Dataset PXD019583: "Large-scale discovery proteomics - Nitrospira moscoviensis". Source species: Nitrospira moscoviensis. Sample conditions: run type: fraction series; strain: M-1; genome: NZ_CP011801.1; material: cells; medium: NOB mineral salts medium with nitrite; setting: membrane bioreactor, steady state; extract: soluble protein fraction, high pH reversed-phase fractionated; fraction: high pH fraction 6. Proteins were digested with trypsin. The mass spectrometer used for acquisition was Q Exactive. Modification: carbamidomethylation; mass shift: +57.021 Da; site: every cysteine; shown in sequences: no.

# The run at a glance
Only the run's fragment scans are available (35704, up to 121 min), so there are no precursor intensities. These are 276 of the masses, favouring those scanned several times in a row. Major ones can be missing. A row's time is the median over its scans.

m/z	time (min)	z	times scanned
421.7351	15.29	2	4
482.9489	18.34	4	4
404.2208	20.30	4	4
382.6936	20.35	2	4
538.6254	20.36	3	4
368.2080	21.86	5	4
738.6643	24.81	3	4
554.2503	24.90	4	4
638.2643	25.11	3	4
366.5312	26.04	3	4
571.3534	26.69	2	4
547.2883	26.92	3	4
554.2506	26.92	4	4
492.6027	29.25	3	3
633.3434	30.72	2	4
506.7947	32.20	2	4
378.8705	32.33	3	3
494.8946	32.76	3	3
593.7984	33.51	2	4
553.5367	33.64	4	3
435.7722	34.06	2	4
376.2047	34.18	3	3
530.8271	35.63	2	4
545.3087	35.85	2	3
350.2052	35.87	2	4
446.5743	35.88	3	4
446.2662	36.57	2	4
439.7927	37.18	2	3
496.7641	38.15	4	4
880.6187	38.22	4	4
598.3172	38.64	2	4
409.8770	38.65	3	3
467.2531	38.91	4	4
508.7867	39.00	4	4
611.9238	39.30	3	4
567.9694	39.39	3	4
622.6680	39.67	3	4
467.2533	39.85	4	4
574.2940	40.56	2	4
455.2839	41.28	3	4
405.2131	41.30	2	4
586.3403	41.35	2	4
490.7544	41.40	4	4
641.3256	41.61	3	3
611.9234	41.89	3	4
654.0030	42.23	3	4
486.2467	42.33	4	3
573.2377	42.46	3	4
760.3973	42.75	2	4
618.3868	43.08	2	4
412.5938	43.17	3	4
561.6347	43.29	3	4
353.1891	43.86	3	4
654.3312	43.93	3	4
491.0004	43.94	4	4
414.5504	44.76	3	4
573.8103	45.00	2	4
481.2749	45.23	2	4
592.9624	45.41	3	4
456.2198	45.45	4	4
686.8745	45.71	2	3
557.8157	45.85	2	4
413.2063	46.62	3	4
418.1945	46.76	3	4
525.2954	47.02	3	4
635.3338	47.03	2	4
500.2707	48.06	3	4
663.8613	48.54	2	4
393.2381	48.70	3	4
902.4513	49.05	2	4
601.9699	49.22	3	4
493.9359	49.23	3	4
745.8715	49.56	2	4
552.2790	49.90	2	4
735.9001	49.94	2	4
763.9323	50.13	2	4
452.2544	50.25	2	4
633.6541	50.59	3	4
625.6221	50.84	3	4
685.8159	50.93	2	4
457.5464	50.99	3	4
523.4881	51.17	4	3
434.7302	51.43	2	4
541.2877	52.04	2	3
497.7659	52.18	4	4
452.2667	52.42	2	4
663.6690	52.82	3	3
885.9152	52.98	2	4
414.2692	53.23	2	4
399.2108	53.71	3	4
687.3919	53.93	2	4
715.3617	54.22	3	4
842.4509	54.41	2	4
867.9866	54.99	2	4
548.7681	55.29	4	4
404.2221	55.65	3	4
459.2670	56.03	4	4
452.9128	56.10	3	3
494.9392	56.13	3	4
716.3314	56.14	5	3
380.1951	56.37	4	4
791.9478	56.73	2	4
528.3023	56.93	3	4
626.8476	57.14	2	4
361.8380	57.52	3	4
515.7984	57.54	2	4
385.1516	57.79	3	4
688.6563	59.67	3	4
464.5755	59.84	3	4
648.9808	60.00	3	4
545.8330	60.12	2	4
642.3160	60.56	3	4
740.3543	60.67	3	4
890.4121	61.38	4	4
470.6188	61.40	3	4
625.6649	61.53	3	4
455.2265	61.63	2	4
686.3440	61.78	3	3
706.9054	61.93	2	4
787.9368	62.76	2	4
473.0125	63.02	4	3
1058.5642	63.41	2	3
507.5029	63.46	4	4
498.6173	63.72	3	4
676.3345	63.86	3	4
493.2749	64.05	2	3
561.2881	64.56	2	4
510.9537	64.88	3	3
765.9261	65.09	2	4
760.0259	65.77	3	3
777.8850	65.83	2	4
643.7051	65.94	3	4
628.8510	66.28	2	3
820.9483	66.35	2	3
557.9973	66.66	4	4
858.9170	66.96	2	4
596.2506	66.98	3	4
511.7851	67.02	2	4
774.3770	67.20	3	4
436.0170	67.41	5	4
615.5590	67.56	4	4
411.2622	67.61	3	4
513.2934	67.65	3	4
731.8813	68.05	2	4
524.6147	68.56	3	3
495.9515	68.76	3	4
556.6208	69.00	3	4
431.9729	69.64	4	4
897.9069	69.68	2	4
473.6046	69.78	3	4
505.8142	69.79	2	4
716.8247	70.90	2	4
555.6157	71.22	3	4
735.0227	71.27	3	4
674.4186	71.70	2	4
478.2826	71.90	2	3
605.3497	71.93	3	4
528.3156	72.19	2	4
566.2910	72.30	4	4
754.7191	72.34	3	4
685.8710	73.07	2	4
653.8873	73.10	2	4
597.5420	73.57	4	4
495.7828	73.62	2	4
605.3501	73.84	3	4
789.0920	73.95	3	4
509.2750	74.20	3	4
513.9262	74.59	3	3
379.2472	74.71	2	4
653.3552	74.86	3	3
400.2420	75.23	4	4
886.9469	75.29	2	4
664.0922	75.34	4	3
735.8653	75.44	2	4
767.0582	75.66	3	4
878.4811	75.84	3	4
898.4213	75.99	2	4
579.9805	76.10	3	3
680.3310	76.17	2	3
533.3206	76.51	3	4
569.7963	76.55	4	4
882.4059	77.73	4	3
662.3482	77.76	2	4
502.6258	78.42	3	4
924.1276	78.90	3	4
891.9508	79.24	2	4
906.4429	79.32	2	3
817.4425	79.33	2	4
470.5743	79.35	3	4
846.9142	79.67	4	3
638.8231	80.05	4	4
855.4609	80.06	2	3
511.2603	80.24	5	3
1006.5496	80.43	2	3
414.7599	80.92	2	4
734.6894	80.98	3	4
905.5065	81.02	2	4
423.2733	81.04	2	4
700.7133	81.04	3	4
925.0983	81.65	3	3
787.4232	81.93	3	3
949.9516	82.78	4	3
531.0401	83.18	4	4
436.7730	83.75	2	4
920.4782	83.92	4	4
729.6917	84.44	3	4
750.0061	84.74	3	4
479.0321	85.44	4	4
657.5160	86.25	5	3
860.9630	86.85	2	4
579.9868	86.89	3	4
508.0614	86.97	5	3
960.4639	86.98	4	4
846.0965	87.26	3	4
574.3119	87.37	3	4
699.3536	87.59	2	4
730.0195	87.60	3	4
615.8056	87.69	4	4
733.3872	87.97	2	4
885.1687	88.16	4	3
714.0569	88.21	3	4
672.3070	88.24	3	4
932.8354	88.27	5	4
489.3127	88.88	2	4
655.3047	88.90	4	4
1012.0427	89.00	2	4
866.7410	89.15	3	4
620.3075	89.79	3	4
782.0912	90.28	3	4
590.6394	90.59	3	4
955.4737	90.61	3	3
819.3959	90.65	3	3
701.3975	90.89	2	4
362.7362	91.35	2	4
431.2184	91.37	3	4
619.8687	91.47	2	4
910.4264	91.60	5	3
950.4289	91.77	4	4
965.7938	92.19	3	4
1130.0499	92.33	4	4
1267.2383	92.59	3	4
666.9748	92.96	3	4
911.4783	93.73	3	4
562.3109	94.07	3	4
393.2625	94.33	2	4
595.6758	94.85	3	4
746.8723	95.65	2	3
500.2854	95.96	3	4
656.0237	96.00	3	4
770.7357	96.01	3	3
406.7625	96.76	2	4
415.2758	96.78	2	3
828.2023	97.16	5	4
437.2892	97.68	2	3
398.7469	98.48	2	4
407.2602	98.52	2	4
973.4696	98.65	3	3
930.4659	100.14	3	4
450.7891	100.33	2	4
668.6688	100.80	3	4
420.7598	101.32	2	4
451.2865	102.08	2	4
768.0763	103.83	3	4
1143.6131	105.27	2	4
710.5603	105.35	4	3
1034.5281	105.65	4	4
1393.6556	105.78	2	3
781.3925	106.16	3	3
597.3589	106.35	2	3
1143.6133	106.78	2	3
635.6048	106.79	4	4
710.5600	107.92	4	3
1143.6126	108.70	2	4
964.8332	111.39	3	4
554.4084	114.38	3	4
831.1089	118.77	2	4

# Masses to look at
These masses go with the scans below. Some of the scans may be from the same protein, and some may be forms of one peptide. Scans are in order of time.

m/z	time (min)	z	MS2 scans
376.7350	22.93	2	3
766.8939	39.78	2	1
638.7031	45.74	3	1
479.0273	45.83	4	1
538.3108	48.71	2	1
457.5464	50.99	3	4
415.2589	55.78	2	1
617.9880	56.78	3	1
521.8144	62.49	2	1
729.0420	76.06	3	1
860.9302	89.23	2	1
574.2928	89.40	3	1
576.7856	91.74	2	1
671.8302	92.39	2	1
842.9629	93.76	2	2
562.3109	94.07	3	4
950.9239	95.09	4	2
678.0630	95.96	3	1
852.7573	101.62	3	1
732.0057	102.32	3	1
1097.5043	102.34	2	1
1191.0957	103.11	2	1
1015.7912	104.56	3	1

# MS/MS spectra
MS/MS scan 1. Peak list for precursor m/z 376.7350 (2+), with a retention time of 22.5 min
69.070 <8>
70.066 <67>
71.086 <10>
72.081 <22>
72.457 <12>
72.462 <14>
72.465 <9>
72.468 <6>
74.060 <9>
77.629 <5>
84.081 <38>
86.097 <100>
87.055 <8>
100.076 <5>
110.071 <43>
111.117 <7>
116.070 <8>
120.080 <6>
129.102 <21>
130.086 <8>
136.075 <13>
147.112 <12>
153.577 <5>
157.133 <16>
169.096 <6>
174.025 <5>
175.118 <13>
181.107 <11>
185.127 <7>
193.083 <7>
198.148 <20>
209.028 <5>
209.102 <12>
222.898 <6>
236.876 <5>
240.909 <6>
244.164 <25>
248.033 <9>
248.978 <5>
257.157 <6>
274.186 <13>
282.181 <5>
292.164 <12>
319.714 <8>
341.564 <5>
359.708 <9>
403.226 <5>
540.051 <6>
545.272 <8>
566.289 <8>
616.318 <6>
Candidate: AIPGIGPK
Reliability: 90%
From: DNA polymerase IV (dbh, A0A0K2GIQ3)
Annotated peaks: 70.066: immonium P; 84.081: immonium K-17; 86.097: immonium L/I; 129.102: y1-18; 130.086: y1-17; 147.112: y1; 157.133: a2; 185.127: b2; 244.164: y2; 282.181: b3

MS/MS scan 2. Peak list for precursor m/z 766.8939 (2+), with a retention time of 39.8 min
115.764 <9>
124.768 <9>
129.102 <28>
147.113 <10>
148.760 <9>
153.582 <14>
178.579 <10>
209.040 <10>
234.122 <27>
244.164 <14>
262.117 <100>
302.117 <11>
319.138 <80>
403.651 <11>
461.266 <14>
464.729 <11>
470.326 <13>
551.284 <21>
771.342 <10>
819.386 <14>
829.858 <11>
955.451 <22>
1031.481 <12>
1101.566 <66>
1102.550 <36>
Candidate: NFGLPGKGWDEGKK
Reliability: 90%
From: Putative Cytochrome c (NITMOv2_0731, A0A0K2G980)
Annotated peaks: 129.102: y1-18; 147.113: y1; 234.122: a2; 262.117: b2; 302.117: b3-17; 319.138: b3; 461.266: y4; 551.284: y10^2; 819.386: y7; 1101.566: y10

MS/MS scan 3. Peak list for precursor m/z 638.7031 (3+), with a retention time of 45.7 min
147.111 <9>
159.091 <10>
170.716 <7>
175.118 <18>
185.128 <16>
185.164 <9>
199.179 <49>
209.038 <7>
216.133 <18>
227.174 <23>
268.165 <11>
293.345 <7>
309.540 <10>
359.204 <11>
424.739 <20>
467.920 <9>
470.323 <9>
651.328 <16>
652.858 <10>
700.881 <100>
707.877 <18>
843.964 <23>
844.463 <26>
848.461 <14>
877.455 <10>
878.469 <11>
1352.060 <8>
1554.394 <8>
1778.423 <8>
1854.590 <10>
Candidate: LIASKPGLVADVAYRPSR at M+1
Reliability: 90%
From: Uncharacterized protein (NITMOv2_4556, A0A0K2GJ21)
Annotated peaks: 175.118: y1; 185.128: int(IA); 199.179: a2; 216.133: int(SK); 227.174: b2; 268.165: int(PGL); 359.204: y3; 424.739: y7^2; 700.881: y13^2; 843.964: y16^2; 844.463: y16^2+i; 848.461: y7

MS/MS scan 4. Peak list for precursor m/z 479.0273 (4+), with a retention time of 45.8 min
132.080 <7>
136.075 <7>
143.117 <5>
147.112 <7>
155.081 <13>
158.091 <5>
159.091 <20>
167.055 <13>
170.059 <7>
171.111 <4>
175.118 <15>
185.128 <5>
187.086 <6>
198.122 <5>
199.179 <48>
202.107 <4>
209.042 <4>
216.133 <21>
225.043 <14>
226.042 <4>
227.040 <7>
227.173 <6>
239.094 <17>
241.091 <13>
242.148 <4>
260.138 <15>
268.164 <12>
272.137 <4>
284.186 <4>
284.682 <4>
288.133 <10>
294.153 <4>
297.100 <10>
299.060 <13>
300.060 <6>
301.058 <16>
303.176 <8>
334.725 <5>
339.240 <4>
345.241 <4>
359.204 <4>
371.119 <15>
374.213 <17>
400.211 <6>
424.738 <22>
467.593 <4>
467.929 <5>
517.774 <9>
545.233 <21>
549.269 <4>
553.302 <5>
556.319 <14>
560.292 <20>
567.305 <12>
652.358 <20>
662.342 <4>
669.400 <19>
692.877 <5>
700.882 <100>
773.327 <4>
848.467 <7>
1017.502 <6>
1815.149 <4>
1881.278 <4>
Candidate: LIASKPGLVADVAYRPSR
Reliability: 90%
From: Uncharacterized protein (NITMOv2_4556, A0A0K2GJ21)
Annotated peaks: 136.075: immonium Y; 158.091: y1-17; 175.118: y1; 199.179: a2; 227.173: b2; 268.164: int(PGL); 359.204: y3; 424.738: y7^2; 467.593: y13^3; 467.929: y13^3+i; 517.774: y9^2; 567.305: y10^2; 652.358: y12^2; 700.882: y13^2; 848.467: y7; 1017.502: y9-17

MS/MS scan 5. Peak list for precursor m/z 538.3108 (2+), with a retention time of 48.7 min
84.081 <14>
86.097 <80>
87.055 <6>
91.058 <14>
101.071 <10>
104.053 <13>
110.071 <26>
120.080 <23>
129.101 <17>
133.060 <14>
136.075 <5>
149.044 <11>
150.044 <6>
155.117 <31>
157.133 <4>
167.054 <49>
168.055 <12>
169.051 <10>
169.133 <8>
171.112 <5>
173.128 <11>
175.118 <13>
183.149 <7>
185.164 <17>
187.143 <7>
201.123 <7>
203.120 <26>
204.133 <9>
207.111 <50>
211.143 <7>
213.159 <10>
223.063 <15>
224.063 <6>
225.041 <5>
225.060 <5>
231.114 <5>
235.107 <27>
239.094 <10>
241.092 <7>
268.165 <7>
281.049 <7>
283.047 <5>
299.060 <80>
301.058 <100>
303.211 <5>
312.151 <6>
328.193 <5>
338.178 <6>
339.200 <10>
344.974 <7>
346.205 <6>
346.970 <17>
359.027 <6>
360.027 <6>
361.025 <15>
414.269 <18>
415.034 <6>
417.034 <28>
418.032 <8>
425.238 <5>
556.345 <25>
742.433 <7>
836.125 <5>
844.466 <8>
Candidate: SFVSVPLQAK
Reliability: 25%
Also possible: other, 75%
From: histidine kinase (NITMOv2_1865, A0A0K2GBF4), if the peptide is right
Annotated peaks: 84.081: immonium K-17; 86.097: immonium L/I; 101.071: immonium Q; 120.080: immonium F; 129.101: y1-18; 201.123: y2-17; 207.111: a2; 235.107: b2; 339.200: int(PLQ); 346.205: y3; 556.345: y5; 742.433: y7

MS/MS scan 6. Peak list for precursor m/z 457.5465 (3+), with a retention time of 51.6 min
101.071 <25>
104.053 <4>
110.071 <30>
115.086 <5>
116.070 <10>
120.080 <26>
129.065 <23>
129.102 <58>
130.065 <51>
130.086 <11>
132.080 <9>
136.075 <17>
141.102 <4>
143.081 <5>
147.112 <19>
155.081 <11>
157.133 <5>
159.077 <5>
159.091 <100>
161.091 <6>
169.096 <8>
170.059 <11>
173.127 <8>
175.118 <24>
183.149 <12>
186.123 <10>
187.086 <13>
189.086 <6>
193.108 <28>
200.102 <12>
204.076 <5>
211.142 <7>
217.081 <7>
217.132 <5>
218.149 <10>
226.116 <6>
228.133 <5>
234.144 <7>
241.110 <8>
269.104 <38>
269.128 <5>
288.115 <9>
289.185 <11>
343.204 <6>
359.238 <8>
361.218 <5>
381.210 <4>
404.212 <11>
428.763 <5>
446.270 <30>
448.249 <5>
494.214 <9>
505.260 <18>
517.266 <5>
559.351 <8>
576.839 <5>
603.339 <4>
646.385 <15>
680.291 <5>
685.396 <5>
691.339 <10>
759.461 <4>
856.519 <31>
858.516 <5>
Candidate: HMPAGWWTDAAK
Reliability: 99%
From: Putative Cytochrome c (NITMOv2_0731, A0A0K2G980)
Annotated peaks: 104.053: immonium M; 110.071: immonium H; 129.102: y1-18; 130.086: y1-17; 147.112: y1; 159.091: immonium W; 218.149: y2; 226.116: int(PAG); 241.110: a2; 269.104: b2; 288.115: int(TDA); 289.185: y3; 404.212: y4; 494.214: b5; 505.260: y5; 680.291: b6; 691.339: y6

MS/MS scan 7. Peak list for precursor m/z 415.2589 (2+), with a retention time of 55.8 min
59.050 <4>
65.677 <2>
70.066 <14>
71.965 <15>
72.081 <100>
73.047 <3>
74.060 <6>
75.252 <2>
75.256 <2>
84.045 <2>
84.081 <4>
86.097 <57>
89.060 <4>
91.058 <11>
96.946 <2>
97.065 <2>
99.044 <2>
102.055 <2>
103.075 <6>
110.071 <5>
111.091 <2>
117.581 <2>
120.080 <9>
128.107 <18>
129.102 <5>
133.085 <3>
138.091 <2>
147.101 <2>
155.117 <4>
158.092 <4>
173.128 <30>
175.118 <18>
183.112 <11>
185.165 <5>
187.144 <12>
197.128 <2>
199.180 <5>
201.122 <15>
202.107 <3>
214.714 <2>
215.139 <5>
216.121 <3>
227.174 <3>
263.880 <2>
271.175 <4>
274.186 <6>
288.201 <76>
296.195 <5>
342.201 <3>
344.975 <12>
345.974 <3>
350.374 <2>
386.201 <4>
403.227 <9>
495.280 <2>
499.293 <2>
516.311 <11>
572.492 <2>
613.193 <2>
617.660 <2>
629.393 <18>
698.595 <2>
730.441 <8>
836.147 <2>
Candidate: VTLLDLR
Reliability: 99%
From: Putative Response regulator, CheY-like (NITMOv2_4440, A0A0K2GIW9)
Annotated peaks: 72.081: immonium V; 74.060: immonium T; 86.097: immonium L/I; 158.092: y1-17; 173.128: a2; 175.118: y1; 183.112: b2-18; 187.144: int(TL-28); 197.128: int(TL-18); 199.180: int(LL-28); 201.122: b2; 215.139: int(TL); 227.174: int(LL); 271.175: y2-17; 288.201: y2; 296.195: b3-18; 342.201: int(LLD); 386.201: y3-17; 403.227: y3; 516.311: y4; 629.393: y5; 730.441: y6

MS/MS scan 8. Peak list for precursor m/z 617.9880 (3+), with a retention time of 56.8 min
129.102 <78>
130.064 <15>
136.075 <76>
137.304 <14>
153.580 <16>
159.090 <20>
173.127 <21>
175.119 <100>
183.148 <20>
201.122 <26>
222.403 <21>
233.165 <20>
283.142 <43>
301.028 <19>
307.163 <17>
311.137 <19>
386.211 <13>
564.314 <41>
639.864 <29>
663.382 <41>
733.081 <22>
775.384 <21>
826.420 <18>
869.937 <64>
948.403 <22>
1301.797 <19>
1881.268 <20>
Candidate: LSEEDRW(diox)KLVLFER
Reliability: 85%
Also possible: other, 15%
From: Putative Cytochrome c (NITMOv2_0731, A0A0K2G980)
Annotated peaks: 159.090: immonium W; 173.127: a2; 175.119: y1; 201.122: b2; 564.314: y4; 639.864: y9^2; 663.382: y5; 826.420: y12^2; 869.937: y13^2; 948.403: b7

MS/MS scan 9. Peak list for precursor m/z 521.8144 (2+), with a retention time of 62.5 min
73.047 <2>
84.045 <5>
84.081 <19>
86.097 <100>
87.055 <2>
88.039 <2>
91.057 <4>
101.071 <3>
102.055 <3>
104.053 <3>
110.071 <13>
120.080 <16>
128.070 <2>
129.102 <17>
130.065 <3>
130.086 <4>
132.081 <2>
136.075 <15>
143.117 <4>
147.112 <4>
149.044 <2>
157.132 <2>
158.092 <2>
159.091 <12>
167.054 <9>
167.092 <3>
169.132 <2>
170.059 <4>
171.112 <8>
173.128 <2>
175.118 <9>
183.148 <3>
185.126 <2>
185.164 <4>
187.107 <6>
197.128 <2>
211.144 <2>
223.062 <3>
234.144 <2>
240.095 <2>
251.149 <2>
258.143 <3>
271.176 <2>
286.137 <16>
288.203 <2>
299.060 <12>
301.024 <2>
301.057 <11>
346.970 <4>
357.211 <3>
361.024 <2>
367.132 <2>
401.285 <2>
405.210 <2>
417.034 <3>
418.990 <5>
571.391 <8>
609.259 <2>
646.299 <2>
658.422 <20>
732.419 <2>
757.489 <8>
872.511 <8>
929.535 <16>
Candidate: IGDVSGLLIR
Reliability: 99%
From: histidine kinase (NITMOv2_1865, A0A0K2GBF4)
Annotated peaks: 86.097: immonium L/I; 88.039: immonium D; 143.117: a2; 158.092: y1-17; 171.112: b2; 175.118: y1; 187.107: int(VS); 258.143: a3; 271.176: y2-17; 286.137: b3; 288.203: y2; 357.211: int(VSGL); 401.285: y3; 571.391: y5; 658.422: y6; 757.489: y7; 872.511: y8; 929.535: y9

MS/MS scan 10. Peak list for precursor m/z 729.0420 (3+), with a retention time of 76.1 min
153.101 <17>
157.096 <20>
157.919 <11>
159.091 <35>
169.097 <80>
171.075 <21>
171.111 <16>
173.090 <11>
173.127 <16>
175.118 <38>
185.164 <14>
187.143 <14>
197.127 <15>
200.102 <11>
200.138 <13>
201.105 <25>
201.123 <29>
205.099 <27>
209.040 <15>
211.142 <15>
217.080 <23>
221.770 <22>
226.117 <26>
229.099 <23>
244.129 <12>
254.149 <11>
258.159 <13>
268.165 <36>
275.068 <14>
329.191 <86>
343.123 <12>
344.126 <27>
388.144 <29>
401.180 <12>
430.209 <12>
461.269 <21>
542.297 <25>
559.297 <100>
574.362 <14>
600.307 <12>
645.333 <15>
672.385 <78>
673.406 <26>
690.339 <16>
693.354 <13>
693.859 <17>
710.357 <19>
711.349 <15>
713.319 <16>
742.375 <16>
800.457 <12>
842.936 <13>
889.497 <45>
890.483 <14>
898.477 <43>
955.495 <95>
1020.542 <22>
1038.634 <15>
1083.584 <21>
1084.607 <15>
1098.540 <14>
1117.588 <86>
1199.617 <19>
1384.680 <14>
Candidate: TDGNITVVWDKGPEPFVPGR at M+1
Reliability: 99%
From: tRNA-2-methylthio-N(6)-dimethylallyladenosine synthase (miaB, A0A0K2GCN9)
Annotated peaks: 159.091: immonium W; 175.118: y1; 217.080: b2; 254.149: int(VPG); 329.191: y3; 388.144: b4; 401.180: int(VWD); 430.209: int(WDK); 542.297: y10^2; 672.385: y6; 742.375: y13^2; 890.483: y16-17^2; 898.477: y8; 955.495: y9; 1083.584: y10; 1384.680: y12

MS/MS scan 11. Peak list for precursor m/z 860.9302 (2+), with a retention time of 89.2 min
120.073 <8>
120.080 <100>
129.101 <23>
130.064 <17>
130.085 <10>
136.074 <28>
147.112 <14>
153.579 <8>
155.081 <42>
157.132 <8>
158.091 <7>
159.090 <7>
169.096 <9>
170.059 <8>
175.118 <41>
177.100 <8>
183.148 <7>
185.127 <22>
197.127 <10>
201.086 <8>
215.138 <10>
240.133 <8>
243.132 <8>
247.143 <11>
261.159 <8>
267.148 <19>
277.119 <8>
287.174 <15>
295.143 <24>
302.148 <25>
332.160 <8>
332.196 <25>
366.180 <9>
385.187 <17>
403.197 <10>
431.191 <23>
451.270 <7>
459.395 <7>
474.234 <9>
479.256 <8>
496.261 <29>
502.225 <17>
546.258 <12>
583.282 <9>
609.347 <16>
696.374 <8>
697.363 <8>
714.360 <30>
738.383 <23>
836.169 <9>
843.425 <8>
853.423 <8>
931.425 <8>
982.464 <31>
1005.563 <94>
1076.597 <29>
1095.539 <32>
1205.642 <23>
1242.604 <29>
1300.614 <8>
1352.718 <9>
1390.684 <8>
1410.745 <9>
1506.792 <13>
Candidate: LAFFFIEDELPSHR
Reliability: 90%
From: Lipoprotein (NITMOv2_4595, A0A0K2GK38)
Annotated peaks: 120.080: immonium F; 157.132: a2; 158.091: y1-17; 175.118: y1; 185.127: b2; 332.196: b3; 366.180: int(AFF); 451.270: a4; 479.256: b4; 496.261: y4; 609.347: y5; 738.383: y6; 853.423: y7; 982.464: y8; 1095.539: y9; 1242.604: y10
Likely co-fragmented peptide: LTPGFEAPVLLAYSSR, 2+, precursor 860.97. Ions: 215.138: b2; 583.282: y5; 1005.563: y9; 1205.642: y11; 1352.718: y12; 1506.792: y14

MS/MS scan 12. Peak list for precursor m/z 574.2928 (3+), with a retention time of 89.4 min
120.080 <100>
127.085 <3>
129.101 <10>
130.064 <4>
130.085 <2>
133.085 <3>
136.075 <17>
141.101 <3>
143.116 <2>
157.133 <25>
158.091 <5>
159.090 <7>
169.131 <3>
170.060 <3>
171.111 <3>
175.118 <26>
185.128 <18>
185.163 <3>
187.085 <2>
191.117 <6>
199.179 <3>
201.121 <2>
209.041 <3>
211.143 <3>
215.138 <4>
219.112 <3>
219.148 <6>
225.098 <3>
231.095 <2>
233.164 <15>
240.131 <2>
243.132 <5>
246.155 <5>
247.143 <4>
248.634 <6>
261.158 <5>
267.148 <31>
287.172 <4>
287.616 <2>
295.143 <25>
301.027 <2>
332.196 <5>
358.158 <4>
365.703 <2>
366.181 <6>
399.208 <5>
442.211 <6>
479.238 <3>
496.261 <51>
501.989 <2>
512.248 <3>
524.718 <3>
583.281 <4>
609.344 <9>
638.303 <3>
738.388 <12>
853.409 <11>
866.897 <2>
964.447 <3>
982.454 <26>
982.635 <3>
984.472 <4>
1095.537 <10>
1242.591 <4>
The same neutral mass as scan 11, in a different charge state and at about the same time. Recurring here: scan 11's b3, y1, y4, y5, y6, y7, y8 and y9.
Candidate: LAFFFIEDELPSHR
Reliability: 99%
From: Lipoprotein (NITMOv2_4595, A0A0K2GK38)
Annotated peaks: 120.080: immonium F; 157.133: a2; 158.091: y1-17; 175.118: y1; 185.128: b2; 191.117: int(AF-28); 211.143: int(LP); 215.138: int(IE-28); 219.112: int(AF); 225.098: int(SH); 233.164: int(FI-28); 243.132: int(IE); 248.634: y4^2; 261.158: int(FI); 267.148: int(FF-28); 295.143: int(FF); 332.196: b3; 358.158: int(IED); 366.181: int(AFF); 399.208: y3; 442.211: int(FFF); 479.238: y4-17; 496.261: y4; 609.344: y5; 738.388: y6; 853.409: y7; 964.447: y8-18; 982.454: y8; 1095.537: y9

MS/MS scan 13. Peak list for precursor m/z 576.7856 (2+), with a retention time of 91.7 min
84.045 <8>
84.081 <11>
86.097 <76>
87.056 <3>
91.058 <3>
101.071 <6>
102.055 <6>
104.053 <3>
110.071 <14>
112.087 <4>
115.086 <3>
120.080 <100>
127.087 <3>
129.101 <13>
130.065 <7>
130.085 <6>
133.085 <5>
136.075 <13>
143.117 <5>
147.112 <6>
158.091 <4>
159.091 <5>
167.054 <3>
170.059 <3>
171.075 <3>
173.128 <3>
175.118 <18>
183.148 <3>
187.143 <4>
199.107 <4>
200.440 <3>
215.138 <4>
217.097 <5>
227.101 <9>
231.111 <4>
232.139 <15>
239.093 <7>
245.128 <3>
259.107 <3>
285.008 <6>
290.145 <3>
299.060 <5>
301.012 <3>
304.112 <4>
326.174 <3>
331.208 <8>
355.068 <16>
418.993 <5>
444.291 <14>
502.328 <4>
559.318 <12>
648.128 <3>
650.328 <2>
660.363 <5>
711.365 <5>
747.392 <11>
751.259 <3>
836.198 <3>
Candidate: (pyro)-QFFSTDLVGR
Reliability: 99%
From: Uncharacterized protein (NITMOv2_4556, A0A0K2GJ21)
Annotated peaks: 84.045: a1; 86.097: immonium L/I; 101.071: immonium Q; 112.087: immonium R-17; 120.080: immonium F; 158.091: y1-17; 175.118: y1; 231.111: a2; 232.139: y2; 259.107: b2; 304.112: int(STD); 331.208: y3; 444.291: y4; 559.318: y5; 660.363: y6; 747.392: y7

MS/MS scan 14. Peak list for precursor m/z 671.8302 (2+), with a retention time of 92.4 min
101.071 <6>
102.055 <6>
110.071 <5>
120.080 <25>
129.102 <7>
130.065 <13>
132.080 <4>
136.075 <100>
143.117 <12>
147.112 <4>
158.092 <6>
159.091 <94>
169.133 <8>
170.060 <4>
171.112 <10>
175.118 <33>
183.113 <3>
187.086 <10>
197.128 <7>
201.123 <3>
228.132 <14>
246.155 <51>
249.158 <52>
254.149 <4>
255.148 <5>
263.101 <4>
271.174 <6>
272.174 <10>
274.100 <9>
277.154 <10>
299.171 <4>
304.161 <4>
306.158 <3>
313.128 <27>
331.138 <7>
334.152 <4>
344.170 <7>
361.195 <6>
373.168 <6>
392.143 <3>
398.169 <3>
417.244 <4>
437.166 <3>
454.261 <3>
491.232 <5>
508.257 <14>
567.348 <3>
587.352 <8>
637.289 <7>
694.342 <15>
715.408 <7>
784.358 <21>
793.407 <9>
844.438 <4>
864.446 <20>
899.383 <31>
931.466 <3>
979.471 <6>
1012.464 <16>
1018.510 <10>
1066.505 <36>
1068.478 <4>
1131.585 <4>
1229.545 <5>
Candidate: LYSDAVWFWR
Reliability: 99%
From: Putative Cytochrome c (NITMOv2_0731, A0A0K2G980)
Annotated peaks: 120.080: immonium F; 136.075: immonium Y; 143.117: int(AV-28); 158.092: y1-17; 159.091: immonium W; 171.112: int(AV); 175.118: y1; 249.158: a2; 274.100: int(SDA); 277.154: b2; 306.158: int(WF-28); 334.152: int(WF); 344.170: y2-17; 361.195: y2; 373.168: int(SDAV); 437.166: int(YSDA); 491.232: y3-17; 694.342: y4; 793.407: y5; 864.446: y6; 979.471: y7; 1066.505: y8
Likely co-fragmented peptide: GSWLDFEFDAR, 2+, precursor 671.80. Ions: 246.155: y2; 331.138: b3; 637.289: y5; 784.358: y6; 899.383: y7; 1012.464: y8

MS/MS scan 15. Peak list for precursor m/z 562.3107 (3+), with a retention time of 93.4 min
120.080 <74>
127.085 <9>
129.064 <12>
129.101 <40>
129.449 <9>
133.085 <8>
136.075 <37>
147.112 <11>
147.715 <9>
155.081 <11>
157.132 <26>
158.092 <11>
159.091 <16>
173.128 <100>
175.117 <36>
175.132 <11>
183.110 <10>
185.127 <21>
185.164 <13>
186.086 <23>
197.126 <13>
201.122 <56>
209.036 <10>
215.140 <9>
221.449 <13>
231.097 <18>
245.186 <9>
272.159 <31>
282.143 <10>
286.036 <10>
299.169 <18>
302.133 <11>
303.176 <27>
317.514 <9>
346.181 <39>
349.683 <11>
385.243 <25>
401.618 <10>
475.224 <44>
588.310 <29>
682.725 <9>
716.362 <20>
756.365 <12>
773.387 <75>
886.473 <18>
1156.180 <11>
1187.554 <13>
Candidate: TVALITEAIGQIEGNR
Reliability: 99%
From: Uncharacterized protein (NITMOv2_0486, A0A0K2G8L4)
Annotated peaks: 157.132: int(AL-28); 158.092: y1-17; 173.128: a2; 175.117: y1; 183.110: b2-18; 185.127: int(AL); 186.086: int(GQ); 197.126: int(IT-18); 201.122: b2; 215.140: int(IT); 231.097: int(TE); 272.159: b3; 299.169: int(IGQ); 302.133: int(TEA); 346.181: y3; 349.683: y6-18^2; 385.243: b4; 475.224: y4; 588.310: y5; 716.362: y6; 756.365: y7-17; 773.387: y7; 886.473: y8

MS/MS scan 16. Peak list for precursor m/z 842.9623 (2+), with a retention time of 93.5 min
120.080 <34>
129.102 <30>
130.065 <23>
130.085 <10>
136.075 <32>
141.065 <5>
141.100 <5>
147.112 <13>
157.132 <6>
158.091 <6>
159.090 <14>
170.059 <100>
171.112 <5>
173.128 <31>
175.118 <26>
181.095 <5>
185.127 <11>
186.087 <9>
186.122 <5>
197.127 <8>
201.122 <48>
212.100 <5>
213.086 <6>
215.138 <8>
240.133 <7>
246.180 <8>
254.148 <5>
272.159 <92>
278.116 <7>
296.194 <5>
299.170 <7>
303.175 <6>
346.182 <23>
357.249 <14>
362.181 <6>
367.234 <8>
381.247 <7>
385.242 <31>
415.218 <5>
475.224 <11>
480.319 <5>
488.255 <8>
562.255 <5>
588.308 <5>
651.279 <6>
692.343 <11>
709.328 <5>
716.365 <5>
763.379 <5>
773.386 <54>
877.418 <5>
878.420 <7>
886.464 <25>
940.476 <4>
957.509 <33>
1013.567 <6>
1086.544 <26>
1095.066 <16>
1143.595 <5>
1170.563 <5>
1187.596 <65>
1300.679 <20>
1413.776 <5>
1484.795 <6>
The same neutral mass as scan 15, in a different charge state and at about the same time. Shared peaks include scan 15's b4, y1, y3, y4, y5, y6, y7 and y8.
Candidate: TVALITEAIGQIEGNR
Reliability: 99%
From: Uncharacterized protein (NITMOv2_0486, A0A0K2G8L4)
Annotated peaks: 157.132: int(AL-28); 158.091: y1-17; 171.112: int(VA); 173.128: a2; 175.118: y1; 185.127: int(AL); 186.087: int(GQ); 197.127: int(IT-18); 201.122: b2; 215.138: int(IT); 254.148: b3-18; 272.159: b3; 299.170: int(IGQ); 346.182: y3; 357.249: a4; 367.234: b4-18; 385.242: b4; 415.218: int(ITEA); 475.224: y4; 480.319: b5-18; 588.308: y5; 716.365: y6; 773.386: y7; 886.464: y8; 940.476: y9-17; 957.509: y9; 1086.544: y10; 1170.563: y11-17; 1187.596: y11; 1300.679: y12; 1484.795: y14

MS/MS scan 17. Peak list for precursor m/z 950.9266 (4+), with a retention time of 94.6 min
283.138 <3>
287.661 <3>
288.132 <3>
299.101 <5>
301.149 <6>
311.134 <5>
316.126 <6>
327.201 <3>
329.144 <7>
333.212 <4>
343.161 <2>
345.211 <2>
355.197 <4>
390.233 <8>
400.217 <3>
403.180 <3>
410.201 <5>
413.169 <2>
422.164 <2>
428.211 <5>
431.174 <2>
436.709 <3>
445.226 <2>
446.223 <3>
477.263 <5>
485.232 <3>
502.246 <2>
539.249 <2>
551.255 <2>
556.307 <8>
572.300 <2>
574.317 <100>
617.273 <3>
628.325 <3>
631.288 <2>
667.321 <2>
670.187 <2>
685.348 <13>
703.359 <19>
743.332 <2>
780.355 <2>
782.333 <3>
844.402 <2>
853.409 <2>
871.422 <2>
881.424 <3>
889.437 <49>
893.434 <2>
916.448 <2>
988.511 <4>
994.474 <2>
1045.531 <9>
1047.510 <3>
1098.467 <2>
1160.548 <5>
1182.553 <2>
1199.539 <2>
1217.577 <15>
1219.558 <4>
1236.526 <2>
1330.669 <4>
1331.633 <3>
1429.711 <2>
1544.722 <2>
Candidate: no reliable match

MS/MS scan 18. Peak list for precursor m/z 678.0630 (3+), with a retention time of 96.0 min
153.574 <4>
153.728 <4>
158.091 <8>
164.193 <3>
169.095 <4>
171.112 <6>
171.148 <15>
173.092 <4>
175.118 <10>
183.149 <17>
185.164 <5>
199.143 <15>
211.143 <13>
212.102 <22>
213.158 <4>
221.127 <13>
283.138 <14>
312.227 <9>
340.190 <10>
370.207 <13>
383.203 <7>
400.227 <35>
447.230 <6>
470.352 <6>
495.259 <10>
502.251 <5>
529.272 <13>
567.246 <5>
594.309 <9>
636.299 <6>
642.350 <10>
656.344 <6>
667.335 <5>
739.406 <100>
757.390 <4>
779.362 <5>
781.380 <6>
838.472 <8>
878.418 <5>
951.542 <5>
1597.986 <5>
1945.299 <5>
Candidate: VVIVSNELGLGLVPLEPAGR
Reliability: 90%
From: Adenosylcobinamide kinase (cobU, A0A0K2GBB1)
Annotated peaks: 158.091: y1-17; 169.095: int(PA); 171.112: int(LG); 171.148: a2; 175.118: y1; 183.149: int(PL-28); 185.164: int(VI-28); 199.143: b2; 211.143: int(PL); 213.158: int(VI); 312.227: b3; 370.207: y7^2; 383.203: y4-17; 400.227: y4; 529.272: y5; 642.350: y6; 739.406: y7; 838.472: y8

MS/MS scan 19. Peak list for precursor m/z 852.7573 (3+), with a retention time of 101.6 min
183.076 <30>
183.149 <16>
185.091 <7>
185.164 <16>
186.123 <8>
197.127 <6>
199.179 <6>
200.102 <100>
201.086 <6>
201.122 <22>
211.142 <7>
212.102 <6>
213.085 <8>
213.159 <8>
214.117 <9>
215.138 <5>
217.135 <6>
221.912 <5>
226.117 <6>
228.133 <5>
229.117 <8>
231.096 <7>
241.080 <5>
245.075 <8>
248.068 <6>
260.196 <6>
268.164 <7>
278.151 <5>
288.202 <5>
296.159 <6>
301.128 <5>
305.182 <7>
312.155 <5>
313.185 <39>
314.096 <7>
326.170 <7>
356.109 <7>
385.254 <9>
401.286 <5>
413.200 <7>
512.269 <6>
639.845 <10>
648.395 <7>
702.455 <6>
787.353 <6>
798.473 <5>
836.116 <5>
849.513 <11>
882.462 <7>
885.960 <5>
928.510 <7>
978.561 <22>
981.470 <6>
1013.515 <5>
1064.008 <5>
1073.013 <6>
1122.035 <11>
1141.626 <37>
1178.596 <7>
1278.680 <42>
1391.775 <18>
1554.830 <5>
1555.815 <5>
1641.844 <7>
Candidate: AQLVEEDESYLHYEFTSLLLR at M+1
Reliability: 99%
From: DUF1499 domain-containing protein (NITMOv2_0587, A0A0K2G7U0)
Annotated peaks: 183.076: b2-17; 185.164: int(LV-28); 200.102: b2; 201.122: int(SL); 213.159: int(LV); 229.117: int(VE); 245.075: int(ED); 288.202: y2; 296.159: b3-17; 301.128: int(HY); 313.185: b3; 401.286: y3; 639.845: y10^2; 702.455: y6; 849.513: y7; 885.960: y14^2; 978.561: y8; 1064.008: y17-17^2; 1122.035: y18^2; 1141.626: y9; 1178.596: y19^2; 1278.680: y10; 1391.775: y11; 1554.830: y12; 1641.844: y13

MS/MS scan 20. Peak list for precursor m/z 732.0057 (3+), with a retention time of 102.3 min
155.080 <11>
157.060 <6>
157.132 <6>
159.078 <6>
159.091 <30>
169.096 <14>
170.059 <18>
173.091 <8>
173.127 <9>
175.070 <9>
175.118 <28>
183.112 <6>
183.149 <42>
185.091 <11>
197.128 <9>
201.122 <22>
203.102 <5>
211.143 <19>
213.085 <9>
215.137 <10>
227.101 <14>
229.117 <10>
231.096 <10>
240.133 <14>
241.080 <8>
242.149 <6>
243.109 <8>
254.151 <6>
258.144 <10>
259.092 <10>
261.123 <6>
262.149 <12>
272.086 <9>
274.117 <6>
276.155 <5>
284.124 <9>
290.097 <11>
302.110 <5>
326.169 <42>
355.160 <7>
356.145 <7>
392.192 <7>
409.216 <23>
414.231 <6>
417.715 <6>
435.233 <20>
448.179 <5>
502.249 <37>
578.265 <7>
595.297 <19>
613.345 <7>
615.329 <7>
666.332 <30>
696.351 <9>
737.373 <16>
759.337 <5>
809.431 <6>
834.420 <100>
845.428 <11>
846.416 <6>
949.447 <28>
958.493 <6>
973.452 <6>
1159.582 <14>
Candidate: SSDWTTVEEPIDPAAWFSR
Reliability: 99%
From: Adenosylcobinamide kinase (cobU, A0A0K2GBB1)
Annotated peaks: 157.060: b2-18; 159.091: immonium W; 169.096: int(PA); 173.127: int(TV-28); 175.070: b2; 175.118: y1; 183.112: int(TV-18); 183.149: int(PI-28); 185.091: int(DP-28); 201.122: int(TV); 203.102: int(TT); 211.143: int(PI); 213.085: int(DP); 227.101: int(EP); 229.117: int(VE); 231.096: int(EE-28); 240.133: int(PAA); 241.080: int(EE-18); 259.092: int(EE); 262.149: y2; 272.086: b3-18; 274.117: int(DW-28); 284.124: int(DPA); 290.097: b3; 302.110: int(DW); 326.169: int(PID); 355.160: int(DPAA); 356.145: int(EEP); 392.192: y3-17; 409.216: y3; 417.715: y7^2; 578.265: y4-17; 595.297: y4; 666.332: y5; 737.373: y6; 834.420: y7; 949.447: y8; 1159.582: y10

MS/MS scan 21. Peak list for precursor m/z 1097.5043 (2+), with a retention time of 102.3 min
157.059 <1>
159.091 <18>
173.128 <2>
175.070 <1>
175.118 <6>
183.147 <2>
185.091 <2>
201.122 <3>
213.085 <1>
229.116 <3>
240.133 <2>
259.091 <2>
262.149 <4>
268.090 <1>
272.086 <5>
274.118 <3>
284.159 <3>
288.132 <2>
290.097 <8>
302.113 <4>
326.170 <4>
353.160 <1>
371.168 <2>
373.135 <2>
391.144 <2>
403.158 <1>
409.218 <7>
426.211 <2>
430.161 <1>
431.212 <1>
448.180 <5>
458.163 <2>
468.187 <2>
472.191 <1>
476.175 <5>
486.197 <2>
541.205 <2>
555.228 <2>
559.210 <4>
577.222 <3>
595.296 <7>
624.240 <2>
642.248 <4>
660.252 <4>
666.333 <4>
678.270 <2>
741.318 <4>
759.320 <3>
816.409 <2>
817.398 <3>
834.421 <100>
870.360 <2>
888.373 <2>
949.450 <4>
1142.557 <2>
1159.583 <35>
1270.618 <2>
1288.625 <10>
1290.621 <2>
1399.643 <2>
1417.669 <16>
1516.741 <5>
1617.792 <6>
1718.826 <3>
Same neutral mass as scan 20, in a different charge state and at about the same time. Recurring here: scan 20's y1, y2, y3, y4, y5, y7, y8 and y10.
Candidate: SSDWTTVEEPIDPAAWFSR
Reliability: 99%
From: Adenosylcobinamide kinase (cobU, A0A0K2GBB1)
Annotated peaks: 157.059: b2-18; 159.091: immonium W; 173.128: int(TV-28); 175.070: b2; 175.118: y1; 185.091: int(DP-28); 201.122: int(TV); 213.085: int(DP); 229.116: int(VE); 240.133: int(PAA); 259.091: int(EE); 262.149: y2; 272.086: b3-18; 274.118: int(DW-28); 288.132: int(WT); 290.097: b3; 302.113: int(DW); 326.170: int(PID); 403.158: int(DWT); 409.218: y3; 426.211: int(PAAW); 431.212: int(TTVE); 448.180: a4; 458.163: b4-18; 476.175: b4; 559.210: b5-18; 577.222: b5; 595.296: y4; 666.333: y5; 678.270: b6; 759.320: b7-18; 816.409: y7-18; 817.398: y7-17; 834.421: y7; 888.373: b8-18; 949.450: y8; 1142.557: y10-17; 1159.583: y10; 1270.618: y11-18; 1288.625: y11; 1417.669: y12; 1516.741: y13; 1617.792: y14; 1718.826: y15

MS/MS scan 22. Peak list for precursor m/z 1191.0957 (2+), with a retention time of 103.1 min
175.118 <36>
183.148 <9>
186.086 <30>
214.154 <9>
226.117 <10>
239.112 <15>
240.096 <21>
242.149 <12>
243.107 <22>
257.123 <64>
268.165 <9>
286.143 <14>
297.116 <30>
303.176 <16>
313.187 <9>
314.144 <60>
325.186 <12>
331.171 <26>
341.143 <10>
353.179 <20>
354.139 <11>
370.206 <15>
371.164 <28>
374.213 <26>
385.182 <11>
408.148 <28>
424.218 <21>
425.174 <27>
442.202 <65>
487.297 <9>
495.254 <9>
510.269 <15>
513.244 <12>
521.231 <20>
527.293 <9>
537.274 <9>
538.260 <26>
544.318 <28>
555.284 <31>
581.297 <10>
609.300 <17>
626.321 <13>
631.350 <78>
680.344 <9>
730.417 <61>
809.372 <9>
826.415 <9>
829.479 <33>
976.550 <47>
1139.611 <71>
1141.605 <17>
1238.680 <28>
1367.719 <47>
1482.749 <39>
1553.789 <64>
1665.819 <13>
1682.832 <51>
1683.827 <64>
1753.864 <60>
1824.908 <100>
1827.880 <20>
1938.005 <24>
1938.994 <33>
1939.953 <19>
Candidate: ANQQIAAEADEVYFVVSGLAQR at M+2
Reliability: 99%
From: Adenosylcobinamide kinase (cobU, A0A0K2GBB1)
Annotated peaks: 175.118: y1; 186.086: b2; 214.154: int(QI-28); 242.149: int(QI); 243.107: int(NQ); 257.123: int(QQ); 297.116: b3-17; 303.176: y2; 313.187: int(QIA); 314.144: b3; 370.206: int(QQI); 371.164: int(NQQ); 374.213: y3; 425.174: b4-17; 442.202: b4; 487.297: y4; 527.293: y5-17; 537.274: b5-18; 538.260: b5-17; 544.318: y5; 555.284: b5; 609.300: b6-17; 626.321: b6; 631.350: y6; 730.417: y7; 809.372: b8-17; 829.479: y8; 976.550: y9; 1139.611: y10; 1238.680: y11; 1367.719: y12; 1482.749: y13; 1553.789: y14; 1665.819: y15-17; 1682.832: y15; 1683.827: y15+i; 1753.864: y16; 1824.908: y17; 1938.005: y18; 1938.994: y18+i

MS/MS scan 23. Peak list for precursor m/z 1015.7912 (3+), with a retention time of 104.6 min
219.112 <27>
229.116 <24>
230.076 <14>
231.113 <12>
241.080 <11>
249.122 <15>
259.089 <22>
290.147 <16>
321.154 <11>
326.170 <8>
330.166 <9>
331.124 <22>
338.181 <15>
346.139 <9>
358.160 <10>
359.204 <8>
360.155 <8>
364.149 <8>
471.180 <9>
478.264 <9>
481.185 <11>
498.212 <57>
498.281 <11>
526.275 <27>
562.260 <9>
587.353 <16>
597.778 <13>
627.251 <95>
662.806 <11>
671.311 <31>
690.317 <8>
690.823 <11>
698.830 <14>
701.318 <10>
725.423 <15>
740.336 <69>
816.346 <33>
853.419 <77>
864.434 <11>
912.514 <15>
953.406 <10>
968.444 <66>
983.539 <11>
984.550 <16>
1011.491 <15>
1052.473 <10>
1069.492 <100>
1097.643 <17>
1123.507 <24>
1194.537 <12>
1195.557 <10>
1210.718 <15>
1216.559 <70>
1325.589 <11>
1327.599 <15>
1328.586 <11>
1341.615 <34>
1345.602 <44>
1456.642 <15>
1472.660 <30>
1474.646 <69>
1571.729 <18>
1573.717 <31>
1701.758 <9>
Candidate: FAAVHPGPSFTNDMVEEFTDLIECYR
Reliability: 99%
From: Uncharacterized protein (NITMOv2_0486, A0A0K2G8L4)
Annotated peaks: 219.112: b2; 229.116: int(VE); 230.076: int(ND); 231.113: int(MV); 241.080: int(EE-18); 249.122: int(FT); 259.089: int(EE); 290.147: b3; 321.154: y2-17; 330.166: int(TDL); 331.124: int(TND); 338.181: y2; 346.139: int(DMV); 358.160: int(VEE); 360.155: int(MVE); 364.149: int(FTD); 481.185: y3-17; 498.212: y3; 498.281: a5; 526.275: b5; 627.251: y4; 671.311: b13^2; 740.336: y5; 853.419: y6; 864.434: b9; 968.444: y7; 1011.491: b10; 1052.473: y8-17; 1069.492: y8; 1216.559: y9; 1327.599: y10-18; 1328.586: y10-17; 1341.615: b13; 1345.602: y10; 1456.642: y11-18; 1472.660: b14; 1474.646: y11; 1571.729: b15; 1573.717: y12

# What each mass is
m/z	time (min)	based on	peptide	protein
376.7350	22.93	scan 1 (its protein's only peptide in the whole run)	AIPGIGPK	dbh (rests on one peptide)
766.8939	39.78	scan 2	NFGLPGKGWDEGKK	Putative Cytochrome c (A0A0K2G980)
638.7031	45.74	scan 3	LIASKPGLVADVAYRPSR at M+1	Uncharacterized protein (A0A0K2GJ21)
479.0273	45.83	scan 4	LIASKPGLVADVAYRPSR	Uncharacterized protein (A0A0K2GJ21)
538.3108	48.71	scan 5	SFVSVPLQAK (only a guess)	histidine kinase (A0A0K2GBF4), if the peptide is right
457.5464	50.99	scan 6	HMPAGWWTDAAK	Putative Cytochrome c (A0A0K2G980)
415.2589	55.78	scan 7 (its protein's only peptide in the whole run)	VTLLDLR	Putative Response regulator, CheY-like (A0A0K2GIW9) (rests on one peptide)
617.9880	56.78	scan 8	LSEEDRW(diox)KLVLFER	Putative Cytochrome c (A0A0K2G980)
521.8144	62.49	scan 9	IGDVSGLLIR	histidine kinase (A0A0K2GBF4)
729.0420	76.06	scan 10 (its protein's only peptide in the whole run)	TDGNITVVWDKGPEPFVPGR at M+1	miaB (rests on one peptide)
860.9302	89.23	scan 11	LAFFFIEDELPSHR	Lipoprotein (A0A0K2GK38)
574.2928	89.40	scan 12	LAFFFIEDELPSHR	Lipoprotein (A0A0K2GK38)
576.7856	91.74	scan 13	(pyro)-QFFSTDLVGR	Uncharacterized protein (A0A0K2GJ21)
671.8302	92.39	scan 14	LYSDAVWFWR	Putative Cytochrome c (A0A0K2G980)
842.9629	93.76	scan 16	TVALITEAIGQIEGNR	Uncharacterized protein (A0A0K2G8L4)
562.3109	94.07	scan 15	TVALITEAIGQIEGNR	Uncharacterized protein (A0A0K2G8L4)
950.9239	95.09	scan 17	unlabelled	-
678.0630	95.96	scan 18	VVIVSNELGLGLVPLEPAGR	cobU
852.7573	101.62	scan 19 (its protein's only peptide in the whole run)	AQLVEEDESYLHYEFTSLLLR at M+1	DUF1499 domain-containing protein (A0A0K2G7U0) (rests on one peptide)
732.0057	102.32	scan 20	SSDWTTVEEPIDPAAWFSR	cobU
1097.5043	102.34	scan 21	SSDWTTVEEPIDPAAWFSR	cobU
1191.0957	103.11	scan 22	ANQQIAAEADEVYFVVSGLAQR at M+2	cobU
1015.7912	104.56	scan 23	FAAVHPGPSFTNDMVEEFTDLIECYR	Uncharacterized protein (A0A0K2G8L4)

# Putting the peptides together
- Scans 2, 6, 8 and 14: 4 peptides of Putative Cytochrome c (NITMOv2_0731, A0A0K2G980). These scans cover residues 48-59, 103-112 and 129-156 of its 182 residues.
- Scans 3, 4 and 13: 2 peptides of Uncharacterized protein (NITMOv2_4556, A0A0K2GJ21). These scans cover residues 126-135 and 337-354 of its 671 residues.
- Scans 15, 16 and 23: 2 peptides of Uncharacterized protein (NITMOv2_0486, A0A0K2G8L4). These scans cover residues 46-87 of its 107 residues.
- Scans 18, 20, 21 and 22: 3 peptides of Adenosylcobinamide kinase (cobU, A0A0K2GBB1). These scans cover residues 97-115, 163-182 and 191-212 of its 214 residues.